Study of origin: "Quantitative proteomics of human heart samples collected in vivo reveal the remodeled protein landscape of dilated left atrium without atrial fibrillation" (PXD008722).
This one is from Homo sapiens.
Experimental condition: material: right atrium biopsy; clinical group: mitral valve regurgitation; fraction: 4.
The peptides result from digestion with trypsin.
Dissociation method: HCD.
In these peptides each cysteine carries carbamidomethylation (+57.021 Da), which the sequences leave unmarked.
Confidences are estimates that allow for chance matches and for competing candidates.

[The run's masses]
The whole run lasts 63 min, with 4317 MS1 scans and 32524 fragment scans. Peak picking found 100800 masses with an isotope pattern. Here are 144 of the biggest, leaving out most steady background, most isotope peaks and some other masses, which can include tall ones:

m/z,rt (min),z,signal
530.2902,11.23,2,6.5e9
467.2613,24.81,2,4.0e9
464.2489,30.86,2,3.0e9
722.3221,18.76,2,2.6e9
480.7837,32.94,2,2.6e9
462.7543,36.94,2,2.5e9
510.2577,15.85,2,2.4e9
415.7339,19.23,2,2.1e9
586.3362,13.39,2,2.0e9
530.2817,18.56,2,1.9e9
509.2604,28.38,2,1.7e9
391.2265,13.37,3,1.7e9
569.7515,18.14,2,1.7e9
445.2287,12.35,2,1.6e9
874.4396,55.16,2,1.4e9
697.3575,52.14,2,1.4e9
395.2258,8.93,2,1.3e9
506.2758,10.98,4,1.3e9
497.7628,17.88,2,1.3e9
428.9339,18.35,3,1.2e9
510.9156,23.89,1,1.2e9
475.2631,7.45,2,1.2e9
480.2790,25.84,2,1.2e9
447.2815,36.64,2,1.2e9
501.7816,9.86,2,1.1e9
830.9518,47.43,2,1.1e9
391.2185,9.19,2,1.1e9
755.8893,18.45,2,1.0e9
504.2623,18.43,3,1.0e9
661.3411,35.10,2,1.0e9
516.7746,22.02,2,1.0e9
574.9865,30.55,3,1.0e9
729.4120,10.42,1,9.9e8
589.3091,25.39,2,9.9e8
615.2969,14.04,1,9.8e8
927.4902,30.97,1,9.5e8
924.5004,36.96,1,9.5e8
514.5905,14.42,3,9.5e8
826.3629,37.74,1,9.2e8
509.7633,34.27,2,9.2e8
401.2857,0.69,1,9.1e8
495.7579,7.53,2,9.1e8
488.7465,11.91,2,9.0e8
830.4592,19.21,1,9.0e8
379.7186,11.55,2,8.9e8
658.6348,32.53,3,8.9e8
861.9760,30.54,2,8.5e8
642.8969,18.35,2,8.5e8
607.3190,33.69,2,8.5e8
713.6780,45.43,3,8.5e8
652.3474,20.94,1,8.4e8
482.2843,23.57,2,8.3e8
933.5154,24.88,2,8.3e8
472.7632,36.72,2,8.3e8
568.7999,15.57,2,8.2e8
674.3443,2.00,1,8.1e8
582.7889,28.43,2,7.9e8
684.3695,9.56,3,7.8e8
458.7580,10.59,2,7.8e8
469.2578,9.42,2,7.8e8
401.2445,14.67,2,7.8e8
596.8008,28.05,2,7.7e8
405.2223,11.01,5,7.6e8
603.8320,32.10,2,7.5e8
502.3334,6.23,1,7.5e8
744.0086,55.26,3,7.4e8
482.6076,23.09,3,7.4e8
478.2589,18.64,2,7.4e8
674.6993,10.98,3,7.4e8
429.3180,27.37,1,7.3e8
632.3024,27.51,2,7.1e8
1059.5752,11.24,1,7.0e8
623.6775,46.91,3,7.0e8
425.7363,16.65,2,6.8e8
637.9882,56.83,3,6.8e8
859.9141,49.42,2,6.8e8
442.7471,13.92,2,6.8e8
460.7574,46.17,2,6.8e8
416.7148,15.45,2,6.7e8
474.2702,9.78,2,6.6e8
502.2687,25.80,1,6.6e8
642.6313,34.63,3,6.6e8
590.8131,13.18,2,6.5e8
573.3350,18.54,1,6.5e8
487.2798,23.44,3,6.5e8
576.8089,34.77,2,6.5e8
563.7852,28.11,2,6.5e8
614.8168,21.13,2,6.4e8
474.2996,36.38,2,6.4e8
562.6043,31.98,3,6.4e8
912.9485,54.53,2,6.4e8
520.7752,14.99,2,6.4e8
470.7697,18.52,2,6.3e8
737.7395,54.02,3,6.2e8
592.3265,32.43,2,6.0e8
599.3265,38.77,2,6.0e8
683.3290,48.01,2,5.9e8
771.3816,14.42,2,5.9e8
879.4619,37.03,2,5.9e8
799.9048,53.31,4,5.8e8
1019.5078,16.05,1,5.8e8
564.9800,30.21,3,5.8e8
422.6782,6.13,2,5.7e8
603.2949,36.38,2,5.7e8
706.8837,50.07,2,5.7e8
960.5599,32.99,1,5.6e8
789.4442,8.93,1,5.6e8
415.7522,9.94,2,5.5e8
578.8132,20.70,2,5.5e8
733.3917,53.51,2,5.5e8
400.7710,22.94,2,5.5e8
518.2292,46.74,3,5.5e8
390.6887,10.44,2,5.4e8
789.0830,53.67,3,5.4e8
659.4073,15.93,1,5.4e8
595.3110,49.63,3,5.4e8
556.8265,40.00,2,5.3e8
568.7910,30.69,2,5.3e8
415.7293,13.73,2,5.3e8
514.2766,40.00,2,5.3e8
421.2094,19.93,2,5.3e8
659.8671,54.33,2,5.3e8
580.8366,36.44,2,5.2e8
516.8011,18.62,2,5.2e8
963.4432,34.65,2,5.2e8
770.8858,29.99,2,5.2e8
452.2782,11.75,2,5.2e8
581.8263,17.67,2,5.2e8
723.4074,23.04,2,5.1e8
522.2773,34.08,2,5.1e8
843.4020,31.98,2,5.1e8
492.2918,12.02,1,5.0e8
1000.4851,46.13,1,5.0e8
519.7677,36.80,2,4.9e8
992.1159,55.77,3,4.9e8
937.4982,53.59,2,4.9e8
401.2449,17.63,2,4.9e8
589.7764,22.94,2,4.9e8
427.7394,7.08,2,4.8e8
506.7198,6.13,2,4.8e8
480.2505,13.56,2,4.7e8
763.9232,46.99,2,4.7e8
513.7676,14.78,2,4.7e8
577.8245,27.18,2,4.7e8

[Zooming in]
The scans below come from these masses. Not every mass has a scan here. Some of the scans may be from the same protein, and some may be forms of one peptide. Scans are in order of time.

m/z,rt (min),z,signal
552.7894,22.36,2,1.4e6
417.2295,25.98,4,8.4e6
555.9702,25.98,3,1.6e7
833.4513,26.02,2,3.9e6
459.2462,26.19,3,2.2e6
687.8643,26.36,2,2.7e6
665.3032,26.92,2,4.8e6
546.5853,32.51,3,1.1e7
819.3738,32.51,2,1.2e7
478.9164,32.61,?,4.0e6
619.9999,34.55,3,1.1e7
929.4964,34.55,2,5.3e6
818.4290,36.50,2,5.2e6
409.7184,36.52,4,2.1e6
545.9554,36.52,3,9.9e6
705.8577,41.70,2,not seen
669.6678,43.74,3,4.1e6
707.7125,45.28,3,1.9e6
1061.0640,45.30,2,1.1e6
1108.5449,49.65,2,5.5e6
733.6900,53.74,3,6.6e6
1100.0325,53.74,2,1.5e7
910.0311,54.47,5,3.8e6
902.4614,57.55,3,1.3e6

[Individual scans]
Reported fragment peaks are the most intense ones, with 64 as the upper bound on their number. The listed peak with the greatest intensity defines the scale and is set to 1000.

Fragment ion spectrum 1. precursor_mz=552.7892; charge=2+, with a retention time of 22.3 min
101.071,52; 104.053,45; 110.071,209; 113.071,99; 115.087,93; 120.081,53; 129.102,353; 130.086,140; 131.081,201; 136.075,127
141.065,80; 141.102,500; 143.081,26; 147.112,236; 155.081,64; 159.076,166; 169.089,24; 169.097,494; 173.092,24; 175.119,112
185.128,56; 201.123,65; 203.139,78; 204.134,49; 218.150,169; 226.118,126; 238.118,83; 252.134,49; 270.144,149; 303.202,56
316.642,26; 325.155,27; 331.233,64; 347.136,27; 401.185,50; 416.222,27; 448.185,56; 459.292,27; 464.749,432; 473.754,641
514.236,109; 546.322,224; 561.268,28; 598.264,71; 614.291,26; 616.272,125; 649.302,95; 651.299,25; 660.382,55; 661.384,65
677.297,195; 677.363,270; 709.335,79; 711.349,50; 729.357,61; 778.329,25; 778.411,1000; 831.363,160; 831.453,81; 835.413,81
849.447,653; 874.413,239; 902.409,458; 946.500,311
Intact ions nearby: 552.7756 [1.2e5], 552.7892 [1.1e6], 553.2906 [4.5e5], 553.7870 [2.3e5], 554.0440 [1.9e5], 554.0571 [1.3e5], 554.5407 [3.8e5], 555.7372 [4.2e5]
Peak annotations: y1 +K (147.112); y2 +A (218.150); y3 +I (331.233); y4 +Q (459.292); y5 +S (546.322); y6 +M (677.363); y7 +T (778.411); y8 +A (849.447); y9 +P (946.500); y9^2 (473.754); b2 +GT (159.076); y1-H2O (129.102); y1-NH3 (130.086); y2-NH3 (201.123); y8-H2O^2 (416.222); y9-H2O^2 (464.749); b2-H2O (141.065); b3-H2O (238.118); a2 (131.081); internal-PA-CO (141.102); internal-AT-H2O (155.081); internal-PA (169.097); internal-AT (173.092); internal-IA (185.128); internal-TPA-H2O (252.134); internal-TPA (270.144); internal-MSQ (347.136); internal-PATM (401.185); internal-TMSQ (448.185); internal-PATMSQ (616.272); immonium Q (101.071); immonium M (104.053)
Peptide candidates:
  GTPATMSQIAK - 99%

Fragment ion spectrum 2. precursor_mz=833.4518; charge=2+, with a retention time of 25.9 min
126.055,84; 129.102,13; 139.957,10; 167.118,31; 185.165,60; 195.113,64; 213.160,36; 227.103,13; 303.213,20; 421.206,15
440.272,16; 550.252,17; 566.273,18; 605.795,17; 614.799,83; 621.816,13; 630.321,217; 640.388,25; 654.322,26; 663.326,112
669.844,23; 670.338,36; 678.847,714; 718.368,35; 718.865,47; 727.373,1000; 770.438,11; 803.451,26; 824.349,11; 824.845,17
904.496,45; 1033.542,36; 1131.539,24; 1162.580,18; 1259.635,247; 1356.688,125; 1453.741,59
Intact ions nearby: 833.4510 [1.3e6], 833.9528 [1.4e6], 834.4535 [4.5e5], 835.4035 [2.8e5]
Peak annotations: y2 +RK (303.213); y3 +H (440.272); y5 +SL (640.388); y6 +Y (803.451); y7 +T (904.496); y8 +E (1033.542); y9 +E (1162.580); y10 +P (1259.635); y10^2 (630.321); y11 +P (1356.688); y11^2 (678.847); y12 +P (1453.741); y12^2 (727.373); b2 +LV (213.160); y1-H2O (129.102); y11-H2O^2 (669.844); y11-NH3^2 (670.338); y12-H2O^2 (718.368); y12-NH3^2 (718.865); a2 (185.165); internal-PP-CO (167.118); internal-PP (195.113); internal-PE (227.103); internal-PPPE (421.206); internal-PPPEE (550.252)
Peptide candidates:
  LVPPPEETYSLHRK - 99%

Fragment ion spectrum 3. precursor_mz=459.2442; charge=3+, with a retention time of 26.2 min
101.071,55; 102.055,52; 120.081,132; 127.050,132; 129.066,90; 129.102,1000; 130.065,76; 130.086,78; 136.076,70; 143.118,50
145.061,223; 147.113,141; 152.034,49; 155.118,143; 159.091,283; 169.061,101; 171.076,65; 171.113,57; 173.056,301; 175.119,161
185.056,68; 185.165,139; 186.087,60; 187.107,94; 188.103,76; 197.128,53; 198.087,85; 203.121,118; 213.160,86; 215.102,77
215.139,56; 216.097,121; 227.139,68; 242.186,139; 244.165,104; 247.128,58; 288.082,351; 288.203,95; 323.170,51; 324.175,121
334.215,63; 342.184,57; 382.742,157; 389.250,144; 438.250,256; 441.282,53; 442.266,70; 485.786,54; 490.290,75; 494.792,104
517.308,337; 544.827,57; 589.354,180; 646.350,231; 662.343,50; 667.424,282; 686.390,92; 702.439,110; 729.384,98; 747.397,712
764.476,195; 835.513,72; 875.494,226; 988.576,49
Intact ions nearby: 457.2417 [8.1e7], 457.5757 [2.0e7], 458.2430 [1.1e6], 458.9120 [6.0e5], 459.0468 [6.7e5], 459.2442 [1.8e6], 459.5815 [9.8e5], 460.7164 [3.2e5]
Peak annotations: y1 +R (175.119); y2 +L (288.203); y3 +T (389.250); y5 +GA (517.308); y6 +E (646.350); y7 +T (747.397); y8 +K (875.494); y8^2 (438.250); y9 +I (988.576); y9^2 (494.792); b2 +DG (173.056); b3 +D (288.082); b7 (729.384); y9-H2O^2 (485.786); a2 (145.061); immonium E (102.055)
Peptide candidates:
  DGDVIKTEGATLR picked at isotope +1 - 90%

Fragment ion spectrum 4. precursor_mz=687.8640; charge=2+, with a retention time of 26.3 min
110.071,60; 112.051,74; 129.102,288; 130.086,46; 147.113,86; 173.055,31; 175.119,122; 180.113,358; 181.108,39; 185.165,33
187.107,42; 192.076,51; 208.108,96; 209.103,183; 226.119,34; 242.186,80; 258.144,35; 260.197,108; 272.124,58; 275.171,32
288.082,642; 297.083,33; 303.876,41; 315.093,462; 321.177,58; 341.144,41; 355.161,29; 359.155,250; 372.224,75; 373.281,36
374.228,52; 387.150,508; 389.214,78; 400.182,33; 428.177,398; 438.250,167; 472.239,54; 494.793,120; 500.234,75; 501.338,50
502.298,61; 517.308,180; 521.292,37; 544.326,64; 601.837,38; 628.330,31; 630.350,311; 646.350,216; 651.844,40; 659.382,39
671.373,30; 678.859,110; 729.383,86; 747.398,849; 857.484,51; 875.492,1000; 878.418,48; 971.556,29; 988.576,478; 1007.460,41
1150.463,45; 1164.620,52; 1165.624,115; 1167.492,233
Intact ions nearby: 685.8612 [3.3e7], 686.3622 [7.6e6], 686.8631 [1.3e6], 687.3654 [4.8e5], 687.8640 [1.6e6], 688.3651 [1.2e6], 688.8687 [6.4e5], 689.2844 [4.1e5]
Peak annotations: y1 +R (175.119); y5 (517.308); y6 +E (646.350); y7 +T (747.398); y8 +K (875.492); y8^2 (438.250); y9 +I (988.576); y9^2 (494.793); y10^2 +V (544.326); y11^2 +D (601.837); y12^2 +G (630.350); b2 +DG (173.055); b3 +D (288.082); b4 +V (387.150); b5 +I (500.234); b6 +K (628.330); b7 +T (729.383); y3-NH3 (372.224); y8-H2O (857.484); y9-NH3 (971.556); a4 (359.155); a5 (472.239); parent-H2O^2 (678.859); internal-IK (242.186); internal-GDV (272.124)
Peptide candidates:
  DGDVIKTEGATLR - 99%

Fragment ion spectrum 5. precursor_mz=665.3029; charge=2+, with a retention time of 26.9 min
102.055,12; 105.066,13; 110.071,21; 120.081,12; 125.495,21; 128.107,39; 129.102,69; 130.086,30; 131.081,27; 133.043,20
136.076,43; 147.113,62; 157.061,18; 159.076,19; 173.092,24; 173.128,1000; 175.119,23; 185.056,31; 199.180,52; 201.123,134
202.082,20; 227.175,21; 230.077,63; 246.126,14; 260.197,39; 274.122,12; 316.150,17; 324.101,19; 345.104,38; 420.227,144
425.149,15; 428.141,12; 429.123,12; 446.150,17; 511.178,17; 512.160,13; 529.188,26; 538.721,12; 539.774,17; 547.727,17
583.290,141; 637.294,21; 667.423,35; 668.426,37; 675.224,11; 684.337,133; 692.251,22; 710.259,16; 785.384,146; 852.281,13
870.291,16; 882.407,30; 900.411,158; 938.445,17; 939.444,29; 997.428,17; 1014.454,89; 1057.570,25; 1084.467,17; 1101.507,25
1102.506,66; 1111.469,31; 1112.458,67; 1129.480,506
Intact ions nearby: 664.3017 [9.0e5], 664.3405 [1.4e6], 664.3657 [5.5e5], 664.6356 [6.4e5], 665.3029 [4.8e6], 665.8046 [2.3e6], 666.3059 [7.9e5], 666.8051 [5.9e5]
Peak annotations: y1 +K (147.113); y2 +I (260.197); y3 +C (420.227); y4 +Y (583.290); y5 +T (684.337); y6 +T (785.384); y7 +D (900.411); y8 +N (1014.454); y9 +N[+0.9840] (1129.480); b2 +SI (201.123); b3 +N[+0.9840] (316.150); y1-H2O (129.102); y1-NH3 (130.086); y7-H2O (882.407); y8-NH3 (997.428); y9-H2O (1111.469); y9-NH3 (1112.458); a2 (173.128); internal-N[+0.9840]N-CO (202.082); internal-N[+0.9840]N (230.077); internal-CI-CO (246.126); internal-CI (274.122); internal-YC (324.101); internal-N[+0.9840]ND (345.104); internal-TYC (425.149); internal-N[+0.9840]NDT (446.150); immonium C(cam) (133.043); immonium Y (136.076)
Peptide candidates:
  SIN[+0.9840]NDTTYCIK - 99%

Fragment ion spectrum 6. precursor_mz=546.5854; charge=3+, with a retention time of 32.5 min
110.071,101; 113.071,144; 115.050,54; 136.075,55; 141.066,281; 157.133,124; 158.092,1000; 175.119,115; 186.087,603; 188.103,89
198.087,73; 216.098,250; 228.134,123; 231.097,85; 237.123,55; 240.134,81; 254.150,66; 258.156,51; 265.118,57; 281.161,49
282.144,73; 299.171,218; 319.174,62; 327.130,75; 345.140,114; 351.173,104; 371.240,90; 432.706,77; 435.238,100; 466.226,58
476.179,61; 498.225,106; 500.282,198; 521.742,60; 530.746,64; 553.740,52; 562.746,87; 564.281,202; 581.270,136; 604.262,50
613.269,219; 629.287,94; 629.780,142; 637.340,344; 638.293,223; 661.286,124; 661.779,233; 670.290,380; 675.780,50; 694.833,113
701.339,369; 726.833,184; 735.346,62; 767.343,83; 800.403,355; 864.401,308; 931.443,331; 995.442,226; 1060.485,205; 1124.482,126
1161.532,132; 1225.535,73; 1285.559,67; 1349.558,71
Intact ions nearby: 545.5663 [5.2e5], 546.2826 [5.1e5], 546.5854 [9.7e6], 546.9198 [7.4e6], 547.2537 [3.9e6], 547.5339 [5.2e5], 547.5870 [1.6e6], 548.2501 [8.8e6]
Peak annotations: y1 +R (175.119); y3 +IM[+15.9949] (435.238); y4 +E (564.281); y5 +H (701.339); y5^2 (351.173); y6 +Y (864.401); y6^2 (432.706); y7 +M (995.442); y7^2 (498.225); y8 +E (1124.482); y8^2 (562.746); y9 +T (1225.535); y9^2 (613.269); y10^2 +N (670.290); y11^2 +I (726.833); b2 +NA (186.087); b3 +I (299.171); y2-CH4SO (258.156); y3-CH4SO (371.240); y4-CH4SO (500.282); y5-CH4SO (637.340); y5-CH4SO^2 (319.174); y6-CH4SO (800.403); y7-CH4SO (931.443); y7-CH4SO^2 (466.226); y8-CH4SO (1060.485); y8-CH4SO^2 (530.746); y8-H2O^2 (553.740); y9-CH4SO (1161.532); y9-CH4SO^2 (581.270); y9-H2O^2 (604.262); y10-CH4SO^2 (638.293); y10-H2O^2 (661.286); y10-NH3^2 (661.779); y11-CH4SO^2 (694.833); b3-H2O (281.161); b3-NH3 (282.144); a2 (158.092); internal-NT-CO (188.103); internal-NT-H2O (198.087); internal-NT (216.098); internal-IN (228.134); internal-TE (231.097); internal-NTE-H2O (327.130); internal-NTE (345.140); internal-NTEM (476.179); immonium H (110.071); immonium Y (136.075)
Peptide candidates:
  NAINTEMYHEIM[+15.9949]R - 99%

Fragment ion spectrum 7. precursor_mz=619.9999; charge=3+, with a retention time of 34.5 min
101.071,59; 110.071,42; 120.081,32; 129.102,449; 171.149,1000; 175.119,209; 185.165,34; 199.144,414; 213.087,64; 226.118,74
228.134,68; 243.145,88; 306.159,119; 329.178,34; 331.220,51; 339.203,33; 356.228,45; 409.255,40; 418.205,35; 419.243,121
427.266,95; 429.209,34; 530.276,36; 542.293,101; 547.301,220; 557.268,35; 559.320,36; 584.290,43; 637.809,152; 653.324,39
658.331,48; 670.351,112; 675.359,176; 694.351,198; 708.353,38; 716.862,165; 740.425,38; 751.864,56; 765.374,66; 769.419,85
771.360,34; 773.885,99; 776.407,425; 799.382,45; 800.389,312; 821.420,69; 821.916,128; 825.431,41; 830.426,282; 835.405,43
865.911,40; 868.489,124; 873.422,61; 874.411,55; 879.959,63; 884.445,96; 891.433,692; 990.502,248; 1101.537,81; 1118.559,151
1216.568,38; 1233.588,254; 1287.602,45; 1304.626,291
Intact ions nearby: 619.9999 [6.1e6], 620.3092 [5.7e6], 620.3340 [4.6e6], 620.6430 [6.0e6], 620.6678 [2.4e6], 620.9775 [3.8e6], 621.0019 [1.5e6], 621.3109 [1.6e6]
Peak annotations: y1 +R (175.119); y2 +M (306.159); y3 +L (419.243); y4 +Q (547.301); y5 +Q (675.359); y6 +T (776.407); y7 +D (891.433); y8 +V (990.502); y9 +Q (1118.559); y10 +D (1233.588); y11 +A (1304.626); y12^2 +K (716.862); y13^2 +N (773.885); y14^2 +L (830.426); y15^2 +V (879.959); b2 +VV (199.144); b7 (740.425); b8 +Q (868.489); y4-NH3 (530.276); y5-NH3 (658.331); y7-H2O (873.422); y7-NH3 (874.411); y9-NH3 (1101.537); y10-NH3 (1216.568); y11-NH3 (1287.602); y12-NH3^2 (708.353); y13-NH3^2 (765.374); y14-H2O^2 (821.420); y14-NH3^2 (821.916); a2 (171.149); internal-LN (228.134); internal-NK (243.145); internal-LNK (356.228); internal-LNKA (427.266); internal-NKAD (429.209); immonium Q (101.071)
Peptide candidates:
  VVLNKADQVDTQQLMR - 99%

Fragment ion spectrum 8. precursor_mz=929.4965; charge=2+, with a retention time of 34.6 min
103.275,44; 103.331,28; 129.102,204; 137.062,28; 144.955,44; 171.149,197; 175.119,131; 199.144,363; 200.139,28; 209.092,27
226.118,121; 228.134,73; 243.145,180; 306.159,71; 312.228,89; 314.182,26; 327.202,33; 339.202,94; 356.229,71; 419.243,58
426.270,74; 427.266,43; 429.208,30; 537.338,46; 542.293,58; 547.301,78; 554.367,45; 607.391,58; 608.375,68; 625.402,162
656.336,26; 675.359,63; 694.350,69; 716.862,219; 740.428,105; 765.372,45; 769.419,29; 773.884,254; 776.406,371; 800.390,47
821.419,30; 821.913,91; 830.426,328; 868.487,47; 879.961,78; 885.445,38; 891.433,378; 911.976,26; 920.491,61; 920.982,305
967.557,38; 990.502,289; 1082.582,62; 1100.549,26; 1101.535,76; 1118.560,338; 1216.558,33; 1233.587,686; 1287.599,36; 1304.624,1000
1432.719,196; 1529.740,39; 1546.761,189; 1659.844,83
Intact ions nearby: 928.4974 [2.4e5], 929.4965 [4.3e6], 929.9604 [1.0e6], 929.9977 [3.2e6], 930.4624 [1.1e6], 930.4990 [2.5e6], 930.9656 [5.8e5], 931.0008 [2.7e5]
Same neutral mass as scan 7, in a different charge state and at about the same time. Recurring here: scan 7's y8, y9, y10, y11, y12^2, y13^2, y14^2 and y15^2.
Peak annotations: y1 +R (175.119); y2 +M (306.159); y3 +L (419.243); y4 +Q (547.301); y5 +Q (675.359); y6 +T (776.406); y7 +D (891.433); y8 +V (990.502); y9 +Q (1118.560); y10 +D (1233.587); y11 +A (1304.624); y12 +K (1432.719); y12^2 (716.862); y13 +N (1546.761); y13^2 (773.884); y14 +L (1659.844); y14^2 (830.426); y15^2 +V (879.961); b2 +VV (199.144); b3 +L (312.228); b4 +N (426.270); b5 +K (554.367); b6 +A (625.402); b7 +D (740.428); b8 +Q (868.487); b9 +V (967.557); b10 +D (1082.582); y9-H2O (1100.549); y9-NH3 (1101.535); y10-NH3 (1216.558); y11-NH3 (1287.599); y13-NH3 (1529.740); y13-NH3^2 (765.372); y14-H2O^2 (821.419); y14-NH3^2 (821.913); b5-NH3 (537.338); b6-H2O (607.391); b6-NH3 (608.375); a2 (171.149); parent-H2O^2 (920.491); parent-NH3^2 (920.982); internal-KA (200.139); internal-LN (228.134); internal-NK (243.145); internal-NKA (314.182); internal-VLN (327.202); internal-LNK (356.229); internal-LNKA (427.266); internal-NKAD (429.208)
Peptide candidates:
  VVLNKADQVDTQQLMR - 99%

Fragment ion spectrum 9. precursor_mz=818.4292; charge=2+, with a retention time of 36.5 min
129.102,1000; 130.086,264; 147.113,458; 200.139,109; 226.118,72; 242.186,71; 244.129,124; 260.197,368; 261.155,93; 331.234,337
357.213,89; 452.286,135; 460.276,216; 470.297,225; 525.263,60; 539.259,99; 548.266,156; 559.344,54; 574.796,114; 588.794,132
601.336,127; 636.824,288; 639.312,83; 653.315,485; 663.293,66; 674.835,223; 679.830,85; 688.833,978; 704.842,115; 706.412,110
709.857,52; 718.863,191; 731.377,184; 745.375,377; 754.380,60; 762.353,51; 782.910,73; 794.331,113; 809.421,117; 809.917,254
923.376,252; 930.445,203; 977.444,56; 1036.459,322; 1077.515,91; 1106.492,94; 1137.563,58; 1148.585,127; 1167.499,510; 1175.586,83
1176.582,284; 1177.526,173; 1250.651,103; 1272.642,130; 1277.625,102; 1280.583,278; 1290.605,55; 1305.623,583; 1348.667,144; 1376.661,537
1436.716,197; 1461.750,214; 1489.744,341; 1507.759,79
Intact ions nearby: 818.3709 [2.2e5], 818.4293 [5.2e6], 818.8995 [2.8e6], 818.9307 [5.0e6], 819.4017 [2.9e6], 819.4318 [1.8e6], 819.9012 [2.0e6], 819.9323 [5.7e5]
Peak annotations: y1 +K (147.113); y2 +L (260.197); y3 +A (331.234); y4 +E (460.276); y5 +V (559.344); y6 +F (706.412); y9 +CRD (1137.563); y10 +L (1250.651); y12 +GE (1436.716); y12^2 (718.863); y13^2 +K (782.910); b2 +AK (200.139); b8 (930.445); b9 +F (1077.515); b9^2 (539.259); b10 +V (1176.582); b10^2 (588.794); b11 +E (1305.623); b11^2 (653.315); b12 +A (1376.661); b12^2 (688.833); b13 +L (1489.744); b13^2 (745.375); y1-H2O (129.102); y1-NH3 (130.086); y2-H2O (242.186); y12-H2O^2 (709.857); b12-H2O^2 (679.830); a10 (1148.585); a11 (1277.625); a12 (1348.667); a13 (1461.750); parent-H2O^2 (809.421); parent-NH3^2 (809.917)
Peptide candidates:
  AKGELCRDFVEALK - 99%
Apparently also in the isolation window: IDKLMIEMDGTENK (2+, m/z 818.90): y2 (261.155); b3 (357.213); b4 (470.297); y5 (548.266); b5 (601.336); y6 (663.293); y7 (794.331); y8 (923.376); y9 (1036.459); y10 (1167.499); y11 (1280.583)

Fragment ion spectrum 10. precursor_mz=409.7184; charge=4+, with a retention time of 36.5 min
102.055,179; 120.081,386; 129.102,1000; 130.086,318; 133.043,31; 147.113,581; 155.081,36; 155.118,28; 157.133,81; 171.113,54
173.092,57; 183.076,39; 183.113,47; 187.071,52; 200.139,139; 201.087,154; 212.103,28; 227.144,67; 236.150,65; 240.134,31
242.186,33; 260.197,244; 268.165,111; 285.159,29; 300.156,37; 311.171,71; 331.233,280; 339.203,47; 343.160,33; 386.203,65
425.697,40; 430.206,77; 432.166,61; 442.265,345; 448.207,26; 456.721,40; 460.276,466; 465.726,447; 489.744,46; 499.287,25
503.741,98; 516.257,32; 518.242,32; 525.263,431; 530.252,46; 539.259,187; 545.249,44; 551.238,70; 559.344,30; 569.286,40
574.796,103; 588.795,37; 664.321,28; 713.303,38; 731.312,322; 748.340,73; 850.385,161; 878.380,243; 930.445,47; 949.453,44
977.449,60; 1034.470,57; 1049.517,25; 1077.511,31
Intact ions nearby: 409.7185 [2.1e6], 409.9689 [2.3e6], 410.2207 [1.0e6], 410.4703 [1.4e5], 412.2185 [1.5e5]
Same neutral mass as scan 9, in a different charge state and at about the same time. Shared peaks include scan 9's b9, b9^2, b10^2, y1, y2, y3, y4 and y5.
Peak annotations: y1 +K (147.113); y2 +L (260.197); y3 +A (331.233); y4 +E (460.276); y5 +V (559.344); y9^2 (569.286); b2 +AK (200.139); b4 +GE (386.203); b5 +L (499.287); b8 +CRD (930.445); b8^2 (465.726); b9 +F (1077.511); b9^2 (539.259); b10^2 +V (588.795); y1-H2O (129.102); y1-NH3 (130.086); y2-H2O (242.186); y4-H2O (442.265); b2-NH3 (183.113); b3-NH3 (240.134); b3-H2O^2 (120.081); b8-H2O^2 (456.721); b9-H2O^2 (530.252); a9 (1049.517); internal-EA-CO (173.092); internal-EA-H2O (183.076); internal-GE (187.071); internal-EA (201.087); internal-GEL (300.156); internal-CRD (432.166); internal-LCRD (545.249); immonium E (102.055); immonium C(cam) (133.043)
Peptide candidates:
  AKGELCRDFVEALK - 99%

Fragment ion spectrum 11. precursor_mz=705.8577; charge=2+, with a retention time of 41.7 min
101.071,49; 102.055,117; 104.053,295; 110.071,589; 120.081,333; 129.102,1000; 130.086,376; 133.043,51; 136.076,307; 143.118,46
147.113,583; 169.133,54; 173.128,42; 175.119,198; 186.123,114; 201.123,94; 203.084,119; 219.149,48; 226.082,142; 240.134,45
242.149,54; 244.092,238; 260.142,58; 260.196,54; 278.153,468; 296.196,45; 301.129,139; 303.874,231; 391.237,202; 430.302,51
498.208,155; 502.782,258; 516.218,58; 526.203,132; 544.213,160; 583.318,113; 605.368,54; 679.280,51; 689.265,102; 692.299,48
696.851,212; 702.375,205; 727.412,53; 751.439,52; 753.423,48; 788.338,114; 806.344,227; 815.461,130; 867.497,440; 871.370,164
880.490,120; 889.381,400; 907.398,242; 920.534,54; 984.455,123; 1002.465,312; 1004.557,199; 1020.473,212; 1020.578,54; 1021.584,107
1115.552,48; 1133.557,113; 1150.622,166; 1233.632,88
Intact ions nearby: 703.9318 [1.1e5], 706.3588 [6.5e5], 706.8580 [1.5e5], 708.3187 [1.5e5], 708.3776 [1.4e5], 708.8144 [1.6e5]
Peak annotations: y1 +K (147.113); y2 +M (278.153); y3 +L (391.237); y5 +TI (605.368); y7 +YV (867.497); y8 +H (1004.557); y8^2 (502.782); b2 +EN (244.092); b4 +YH (544.213); b6 +YV (806.344); b7 +T (907.398); b8 +I (1020.473); b9 +L (1133.557); y1-H2O (129.102); y1-NH3 (130.086); y2-H2O (260.142); b2-H2O (226.082); b4-H2O (526.203); b5-H2O (689.265); b6-H2O (788.338); b7-H2O (889.381); b8-H2O (1002.465); b9-H2O (1115.552); a1 (102.055); a4 (516.218); parent-H2O^2 (696.851); internal-VT-CO (173.128); internal-VT (201.123); internal-YH (301.129); immonium M (104.053); immonium H (110.071); immonium Y (136.076)
Peptide candidates:
  ENYHYVTILMK - 99%

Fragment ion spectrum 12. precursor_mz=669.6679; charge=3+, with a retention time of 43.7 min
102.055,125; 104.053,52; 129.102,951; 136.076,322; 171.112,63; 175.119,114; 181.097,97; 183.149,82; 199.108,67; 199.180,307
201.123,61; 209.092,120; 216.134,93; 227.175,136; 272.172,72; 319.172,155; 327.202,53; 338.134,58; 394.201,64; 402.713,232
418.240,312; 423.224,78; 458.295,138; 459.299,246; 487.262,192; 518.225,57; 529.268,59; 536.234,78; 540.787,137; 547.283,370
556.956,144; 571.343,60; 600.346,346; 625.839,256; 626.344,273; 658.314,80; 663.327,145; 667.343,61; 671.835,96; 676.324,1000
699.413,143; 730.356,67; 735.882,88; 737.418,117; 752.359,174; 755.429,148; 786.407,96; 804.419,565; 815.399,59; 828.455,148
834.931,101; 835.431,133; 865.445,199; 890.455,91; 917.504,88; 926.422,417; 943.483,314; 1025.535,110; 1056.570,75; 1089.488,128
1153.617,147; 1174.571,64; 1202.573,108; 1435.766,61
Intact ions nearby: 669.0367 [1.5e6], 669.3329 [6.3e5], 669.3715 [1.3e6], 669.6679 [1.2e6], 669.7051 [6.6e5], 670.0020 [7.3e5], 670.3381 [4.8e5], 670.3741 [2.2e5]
Peak annotations: -
Peptide candidates: no peptide assigned
A peptide near this m/z would explain some peaks: LLSKEPSPPIDEVINTPR (3+, m/z 669.04): y1 (175.119); b2 (227.175); y2 (272.172); y4 (487.262); b5 (571.343); y5 (600.346); y6 (699.413); b7 (755.429); y7 (828.455); y8 (943.483); y9 (1056.570); y10 (1153.617)

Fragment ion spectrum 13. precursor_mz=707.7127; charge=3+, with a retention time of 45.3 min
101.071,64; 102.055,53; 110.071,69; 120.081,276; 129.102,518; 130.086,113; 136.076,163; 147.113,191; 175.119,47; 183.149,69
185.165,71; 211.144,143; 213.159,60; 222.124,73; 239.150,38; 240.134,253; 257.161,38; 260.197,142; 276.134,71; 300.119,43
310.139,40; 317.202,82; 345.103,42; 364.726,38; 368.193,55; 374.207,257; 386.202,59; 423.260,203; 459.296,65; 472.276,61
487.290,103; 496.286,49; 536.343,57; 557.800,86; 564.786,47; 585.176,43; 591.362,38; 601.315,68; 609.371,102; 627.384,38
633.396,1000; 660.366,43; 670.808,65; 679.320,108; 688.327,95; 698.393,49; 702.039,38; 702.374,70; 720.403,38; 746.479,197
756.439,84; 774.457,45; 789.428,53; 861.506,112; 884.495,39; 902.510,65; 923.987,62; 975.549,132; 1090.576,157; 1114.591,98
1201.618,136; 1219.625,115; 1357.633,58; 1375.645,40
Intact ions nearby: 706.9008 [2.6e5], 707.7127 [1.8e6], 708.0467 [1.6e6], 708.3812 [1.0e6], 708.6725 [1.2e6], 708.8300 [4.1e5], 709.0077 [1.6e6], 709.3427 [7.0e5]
Peak annotations: y1 +K (147.113); y2 +L (260.197); y3 +Y (423.260); y4 +L (536.343); y5 +P (633.396); y5^2 (317.202); y6 +I (746.479); y7 +D (861.506); y8 +N (975.549); y9 +D (1090.576); y10 +E (1219.625); b3 +EKQ (386.202); b5 +KL (627.384); b7 +FQ (902.510); b11 (1375.645); b11^2 (688.327); y1-H2O (129.102); y1-NH3 (130.086); y10-H2O (1201.618); y15-NH3^2 (923.987); b2-H2O (240.134); b3-H2O (368.193); b4-H2O (496.286); b5-H2O (609.371); b6-H2O (756.439); b7-H2O (884.495); b9-H2O^2 (564.786); b11-H2O (1357.633); b11-H2O^2 (679.320); a1 (102.055); parent-NH3^3 (702.039); internal-IP-CO (183.149); internal-IP (211.144); internal-KQ (257.161); internal-FQ (276.134); internal-DND (345.103); internal-PLY (374.207); internal-IPLY (487.290); immonium Q (101.071); immonium F (120.081); immonium Y (136.076); parent-NH3^3 iso1 (702.374)
Peptide candidates:
  EKQKLFQEDNDIPLYLK - 99%

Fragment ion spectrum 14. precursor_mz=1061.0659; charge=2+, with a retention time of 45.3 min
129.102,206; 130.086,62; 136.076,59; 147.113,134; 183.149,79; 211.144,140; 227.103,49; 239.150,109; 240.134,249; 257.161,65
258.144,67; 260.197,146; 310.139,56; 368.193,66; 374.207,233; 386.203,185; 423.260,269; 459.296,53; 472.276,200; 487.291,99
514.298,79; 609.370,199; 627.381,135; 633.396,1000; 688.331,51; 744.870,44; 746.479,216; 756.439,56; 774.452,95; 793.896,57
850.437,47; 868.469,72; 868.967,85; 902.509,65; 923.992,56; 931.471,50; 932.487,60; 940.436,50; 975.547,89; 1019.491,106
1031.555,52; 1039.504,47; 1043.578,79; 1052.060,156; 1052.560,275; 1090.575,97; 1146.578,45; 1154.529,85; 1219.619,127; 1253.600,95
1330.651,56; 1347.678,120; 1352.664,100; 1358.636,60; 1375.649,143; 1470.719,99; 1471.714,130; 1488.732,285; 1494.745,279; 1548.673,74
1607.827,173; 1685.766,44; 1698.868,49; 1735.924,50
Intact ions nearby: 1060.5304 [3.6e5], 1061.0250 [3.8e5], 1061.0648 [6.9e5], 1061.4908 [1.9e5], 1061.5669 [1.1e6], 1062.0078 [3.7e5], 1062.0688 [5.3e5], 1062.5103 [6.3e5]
The same neutral mass as scan 13, in a different charge state and at about the same time. Shared peaks include scan 13's y1, y2, y3, y5, y6, y8, y9 and y10.
Peak annotations: y1 +K (147.113); y2 +L (260.197); y3 +Y (423.260); y5 +PL (633.396); y6 +I (746.479); y8 +ND (975.547); y9 +D (1090.575); y10 +E (1219.619); y11 +Q (1347.678); y12 +F (1494.745); y13 +L (1607.827); y14 +K (1735.924); y14^2 (868.469); y15^2 +Q (932.487); b2 +EK (258.144); b3 +Q (386.203); b4 +K (514.298); b5 +L (627.381); b6 +F (774.452); b7 +Q (902.509); b8 +E (1031.555); b9 +D (1146.578); b11 +ND (1375.649); b11^2 (688.331); b12 +I (1488.732); b12^2 (744.870); b14 +PL (1698.868); b15^2 +Y (931.471); y1-H2O (129.102); y1-NH3 (130.086); y11-NH3 (1330.651); b2-H2O (240.134); b3-H2O (368.193); b5-H2O (609.370); b6-H2O (756.439); b12-H2O (1470.719); b12-NH3 (1471.714); parent-H2O^2 (1052.060); parent-NH3^2 (1052.560); internal-IP-CO (183.149); internal-IP (211.144); internal-KQ (257.161); internal-PLY (374.207); internal-IPLY (487.291); immonium Y (136.076); y14^2 iso1 (868.967)
Peptide candidates:
  EKQKLFQEDNDIPLYLK - 99%

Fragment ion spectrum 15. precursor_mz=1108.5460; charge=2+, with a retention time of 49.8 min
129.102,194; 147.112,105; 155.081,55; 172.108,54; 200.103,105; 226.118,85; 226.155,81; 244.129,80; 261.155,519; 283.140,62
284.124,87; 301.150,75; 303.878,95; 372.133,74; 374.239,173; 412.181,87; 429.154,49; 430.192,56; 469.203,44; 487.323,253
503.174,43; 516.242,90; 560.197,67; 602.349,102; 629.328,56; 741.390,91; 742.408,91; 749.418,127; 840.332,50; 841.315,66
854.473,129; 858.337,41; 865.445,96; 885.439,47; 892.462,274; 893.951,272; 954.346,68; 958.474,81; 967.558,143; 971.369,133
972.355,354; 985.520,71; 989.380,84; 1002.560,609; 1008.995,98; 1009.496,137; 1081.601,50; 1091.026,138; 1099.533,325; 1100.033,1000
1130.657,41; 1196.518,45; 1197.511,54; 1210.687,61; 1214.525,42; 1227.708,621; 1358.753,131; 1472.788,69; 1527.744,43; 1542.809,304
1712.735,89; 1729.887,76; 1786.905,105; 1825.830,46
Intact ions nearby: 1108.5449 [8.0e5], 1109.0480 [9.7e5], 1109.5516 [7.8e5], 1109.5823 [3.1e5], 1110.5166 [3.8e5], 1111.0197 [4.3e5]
Peak annotations: y1 +K (147.112); y2 +N (261.155); y3 +I (374.239); y4 +L (487.323); y5 +D (602.349); y6 +F (749.418); y9 +PGV (1002.560); y10 +K (1130.657); y11 +P (1227.708); y12 +M (1358.753); y13 +N (1472.788); y15 +PC (1729.887); y15^2 (865.445); y16 +G (1786.905); y16^2 (893.951); y17^2 +E (958.474); y18^2 +T (1008.995); b2 +QA (200.103); b3 +T (301.150); b4 +E (430.192); b8 (858.337); b9 +M (989.380); b11 +PK (1214.525); y1-H2O (129.102); y2-NH3 (244.129); y11-NH3 (1210.687); y16-NH3^2 (885.439); b3-H2O (283.140); b3-NH3 (284.124); b4-H2O (412.181); b5-H2O (469.203); b8-H2O (840.332); b8-NH3 (841.315); b9-H2O (971.369); b9-NH3 (972.355); b11-H2O (1196.518); b11-NH3 (1197.511); b16-NH3 (1712.735); b17-NH3 (1825.830); a2 (172.108); parent-H2O^2 (1099.533); parent-NH3^2 (1100.033); internal-GP (155.081); internal-PK (226.155); internal-PCN (372.133); internal-GPCN (429.154); internal-PCNM (503.174); internal-PGVFD (516.242); internal-PGVFDL (629.328); y18^2 iso1 (1009.496)
Peptide candidates:
  QATEGPCNMPKPGVFDLINK - 99%

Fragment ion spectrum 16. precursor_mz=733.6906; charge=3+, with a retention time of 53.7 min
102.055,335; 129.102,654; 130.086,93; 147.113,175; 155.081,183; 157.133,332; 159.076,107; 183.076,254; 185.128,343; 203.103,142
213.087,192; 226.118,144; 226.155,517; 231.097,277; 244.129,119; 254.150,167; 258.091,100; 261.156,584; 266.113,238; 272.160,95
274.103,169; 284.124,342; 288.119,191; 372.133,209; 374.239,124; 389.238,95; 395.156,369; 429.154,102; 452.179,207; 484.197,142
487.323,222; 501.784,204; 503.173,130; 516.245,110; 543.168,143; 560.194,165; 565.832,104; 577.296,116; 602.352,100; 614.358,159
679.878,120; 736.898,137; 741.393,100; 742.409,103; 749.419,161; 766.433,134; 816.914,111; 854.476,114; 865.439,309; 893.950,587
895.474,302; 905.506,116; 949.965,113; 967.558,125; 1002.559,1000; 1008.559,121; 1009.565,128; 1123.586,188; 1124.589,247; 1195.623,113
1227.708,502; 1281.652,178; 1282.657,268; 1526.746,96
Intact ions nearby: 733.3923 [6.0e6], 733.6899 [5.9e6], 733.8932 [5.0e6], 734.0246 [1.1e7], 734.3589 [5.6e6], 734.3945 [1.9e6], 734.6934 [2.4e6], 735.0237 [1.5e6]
Compared with scan 15, this peptide measures about 17.03 Da lighter. Recurring here: that scan's y3, y4, y5, y6, y9, y11, y15^2 and y16^2. Moved by the same mass: scan 15's b2 to 183.076, b3 to 284.124.
Peak annotations: y1 +K (147.113); y2 +N (261.156); y3 +I (374.239); y4 +L (487.323); y5 +D (602.352); y6 +F (749.419); y8 +GV (905.506); y9 +P (1002.559); y9^2 (501.784); y10^2 +K (565.832); y11 +P (1227.708); y11^2 (614.358); y12^2 +M (679.878); y13^2 +N (736.898); y14^2 +C (816.914); y15^2 +P (865.439); y16^2 +G (893.950); b2 +[-17.0265]-QA (183.076); b3 +T (284.124); y1-H2O (129.102); y1-NH3 (130.086); y2-NH3 (244.129); y17-NH3^2 (949.965); b3-H2O (266.113); b4-H2O (395.156); b5-H2O (452.179); a2 (155.081); internal-TE-CO (203.103); internal-TE-H2O (213.087); internal-PK (226.155); internal-TE (231.097); internal-PGV (254.150); internal-PC (258.091); internal-TEG (288.119); internal-PCN (372.133); internal-GPCN (429.154); internal-PCNM (503.173); internal-PGVFD (516.245); immonium E (102.055)
Peptide candidates:
  [-17.0265]-QATEGPCNMPKPGVFDLINK - 99%
Apparently also in the isolation window: LASADIETYLLEK (2+, m/z 733.39): b2 (185.128); b3 (272.160); y3 (389.238); y6 (766.433); y7 (895.474); y8 (1008.559); y9 (1123.586); y11 (1281.652)

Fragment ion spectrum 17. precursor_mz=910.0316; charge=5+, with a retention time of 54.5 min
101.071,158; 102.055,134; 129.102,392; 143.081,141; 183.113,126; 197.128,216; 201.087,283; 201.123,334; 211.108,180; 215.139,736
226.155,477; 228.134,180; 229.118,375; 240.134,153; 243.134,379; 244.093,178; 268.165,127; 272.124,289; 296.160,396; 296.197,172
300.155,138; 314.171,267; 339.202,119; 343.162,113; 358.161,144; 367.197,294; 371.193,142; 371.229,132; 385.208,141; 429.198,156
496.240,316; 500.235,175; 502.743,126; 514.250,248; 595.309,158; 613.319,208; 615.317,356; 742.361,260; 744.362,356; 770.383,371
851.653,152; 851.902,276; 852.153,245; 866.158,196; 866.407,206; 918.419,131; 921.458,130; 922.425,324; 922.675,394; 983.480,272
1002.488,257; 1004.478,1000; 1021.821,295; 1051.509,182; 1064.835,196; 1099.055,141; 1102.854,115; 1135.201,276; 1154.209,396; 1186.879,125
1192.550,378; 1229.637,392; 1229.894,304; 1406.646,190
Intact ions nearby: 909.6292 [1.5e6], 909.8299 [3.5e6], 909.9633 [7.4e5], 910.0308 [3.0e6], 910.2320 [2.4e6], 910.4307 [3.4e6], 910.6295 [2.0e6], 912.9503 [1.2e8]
Peak annotations: y7 (744.362); y9 +PY (1004.478); y9^2 (502.743); y11 +PK (1229.637); y11^2 (615.317); y13^2 +YF (770.383); y19^2 (1099.055); y23^3 (921.458); y25^3 +GE (983.480); y26^3 +D (1021.821); y27^3 +E (1064.835); y28^3 +N (1102.854); y29^3 +P (1135.201); y30^3 +G (1154.209); y31^3 +D (1192.550); b2 +EL (243.134); b3 +A (314.171); b4 +A (385.208); b5 +E (514.250); b6 +V (613.319); b7 +E (742.361); b3-H2O (296.160); b4-H2O (367.197); b5-H2O (496.240); b6-H2O (595.309); a1 (102.055); a2 (215.139); internal-AA (143.081); internal-AE (201.087); internal-EV-CO (201.123); internal-EV-H2O (211.108); internal-PK (226.155); internal-VQ (228.134); internal-EV (229.118); internal-QD (244.093); internal-AAE (272.124); internal-AEV (300.155); internal-VQD (343.162); internal-EVE (358.161); internal-AAEV (371.193); internal-AEVE (429.198); immonium Q (101.071)
Peptide candidates:
  ELAAEVEVQDGPNEDGEMFMRPGKLFDYFPKPYPNSEAAR picked at isotope +2 - 90%

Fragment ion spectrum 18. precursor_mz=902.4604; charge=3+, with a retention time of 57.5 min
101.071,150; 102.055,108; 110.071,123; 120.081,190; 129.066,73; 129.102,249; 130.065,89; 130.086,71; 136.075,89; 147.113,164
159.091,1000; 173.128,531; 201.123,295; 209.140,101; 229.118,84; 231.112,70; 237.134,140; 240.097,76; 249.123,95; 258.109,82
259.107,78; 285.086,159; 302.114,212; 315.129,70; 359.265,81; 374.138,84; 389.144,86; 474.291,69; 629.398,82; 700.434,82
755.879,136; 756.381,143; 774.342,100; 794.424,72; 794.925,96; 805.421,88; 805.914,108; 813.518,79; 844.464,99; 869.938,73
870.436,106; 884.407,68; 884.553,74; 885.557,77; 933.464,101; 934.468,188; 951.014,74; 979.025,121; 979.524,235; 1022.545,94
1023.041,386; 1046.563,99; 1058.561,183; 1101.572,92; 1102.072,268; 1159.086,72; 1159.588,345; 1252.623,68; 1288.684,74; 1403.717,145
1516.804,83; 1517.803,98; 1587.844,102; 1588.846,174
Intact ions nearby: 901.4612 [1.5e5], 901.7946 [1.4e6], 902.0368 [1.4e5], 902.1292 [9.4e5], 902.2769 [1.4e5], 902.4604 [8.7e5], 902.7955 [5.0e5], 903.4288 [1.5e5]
Peak annotations: y1 +K (147.113); y3 +LV (359.265); y4 +D (474.291); y8 (933.464); y9 +I (1046.563); y11 +NK (1288.684); y12 +D (1403.717); y13 +I (1516.804); y14 +A (1587.844); y14^2 (794.424); y19^2 (979.025); y20^2 +S (1022.545); y22^2 +SA (1101.572); y23^2 +D (1159.086); b2 +SL (201.123); y1-H2O (129.102); y1-NH3 (130.086); a2 (173.128); internal-WDS (389.144); immonium Q (101.071); immonium E (102.055); immonium W (159.091); y14^2 iso1 (794.925); y8 iso1 (934.468); y19^2 iso1 (979.524); y20^2 iso1 (1023.041); y22^2 iso1 (1102.072); y23^2 iso1 (1159.588); y13 iso1 (1517.803); y14 iso1 (1588.846)
Peptide candidates:
  SLWDSASGGGVVAIDNKIEQAMDLVK picked at isotope +2 - 99%

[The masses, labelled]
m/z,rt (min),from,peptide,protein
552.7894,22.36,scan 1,GTPATMSQIAK,CYC1
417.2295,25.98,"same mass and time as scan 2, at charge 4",LVPPPEETYSLHRK,COQ8A
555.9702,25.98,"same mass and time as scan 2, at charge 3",LVPPPEETYSLHRK,COQ8A
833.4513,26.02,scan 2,LVPPPEETYSLHRK,COQ8A
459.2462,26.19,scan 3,DGDVIKTEGATLR picked at isotope +1,LACTB2
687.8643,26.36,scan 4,DGDVIKTEGATLR,LACTB2
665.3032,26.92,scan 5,SIN[+0.9840]NDTTYCIK,LACTB2
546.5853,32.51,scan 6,NAINTEMYHEIM[+15.9949]R,ECI2
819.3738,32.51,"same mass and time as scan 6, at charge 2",NAINTEMYHEIM[+15.9949]R,ECI2
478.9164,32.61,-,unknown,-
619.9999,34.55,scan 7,VVLNKADQVDTQQLMR,EHD4
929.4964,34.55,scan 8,VVLNKADQVDTQQLMR,EHD4
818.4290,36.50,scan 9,AKGELCRDFVEALK,LDHD
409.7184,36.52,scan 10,AKGELCRDFVEALK,LDHD
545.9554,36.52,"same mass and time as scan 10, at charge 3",AKGELCRDFVEALK,LDHD
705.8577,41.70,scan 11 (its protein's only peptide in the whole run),ENYHYVTILMK,NUDT15 (rests on one peptide)
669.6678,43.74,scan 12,unknown,-
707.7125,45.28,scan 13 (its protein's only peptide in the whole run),EKQKLFQEDNDIPLYLK,COX7A1 (rests on one peptide)
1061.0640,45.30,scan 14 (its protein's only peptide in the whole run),EKQKLFQEDNDIPLYLK,COX7A1 (rests on one peptide)
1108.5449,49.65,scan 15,QATEGPCNMPKPGVFDLINK,ECI2
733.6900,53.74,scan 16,[-17.0265]-QATEGPCNMPKPGVFDLINK,ECI2
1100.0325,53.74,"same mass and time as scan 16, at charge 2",[-17.0265]-QATEGPCNMPKPGVFDLINK,ECI2
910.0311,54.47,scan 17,ELAAEVEVQDGPNEDGEMFMRPGKLFDYFPKPYPNSEAAR picked at isotope +2,CYC1
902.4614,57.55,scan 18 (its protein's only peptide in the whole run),SLWDSASGGGVVAIDNKIEQAMDLVK picked at isotope +2,TSC22D2 (rests on one peptide)

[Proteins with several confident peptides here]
- Scans 1 and 17: 2 peptides of Cytochrome c1, heme protein, mitochondrial (CYC1, P08574). These scans cover residues 147-186 and 258-268 of its 325 residues.
- Scans 3, 4 and 5: 2 peptides of Endoribonuclease LACTB2 (LACTB2, Q53H82). These scans cover residues 92-102 and 126-138 of its 288 residues.
- Scans 6, 15 and 16: 2 peptides of Enoyl-CoA delta isomerase 2 (ECI2, O75521). These scans cover residues 71-90 and 162-174 of its 394 residues.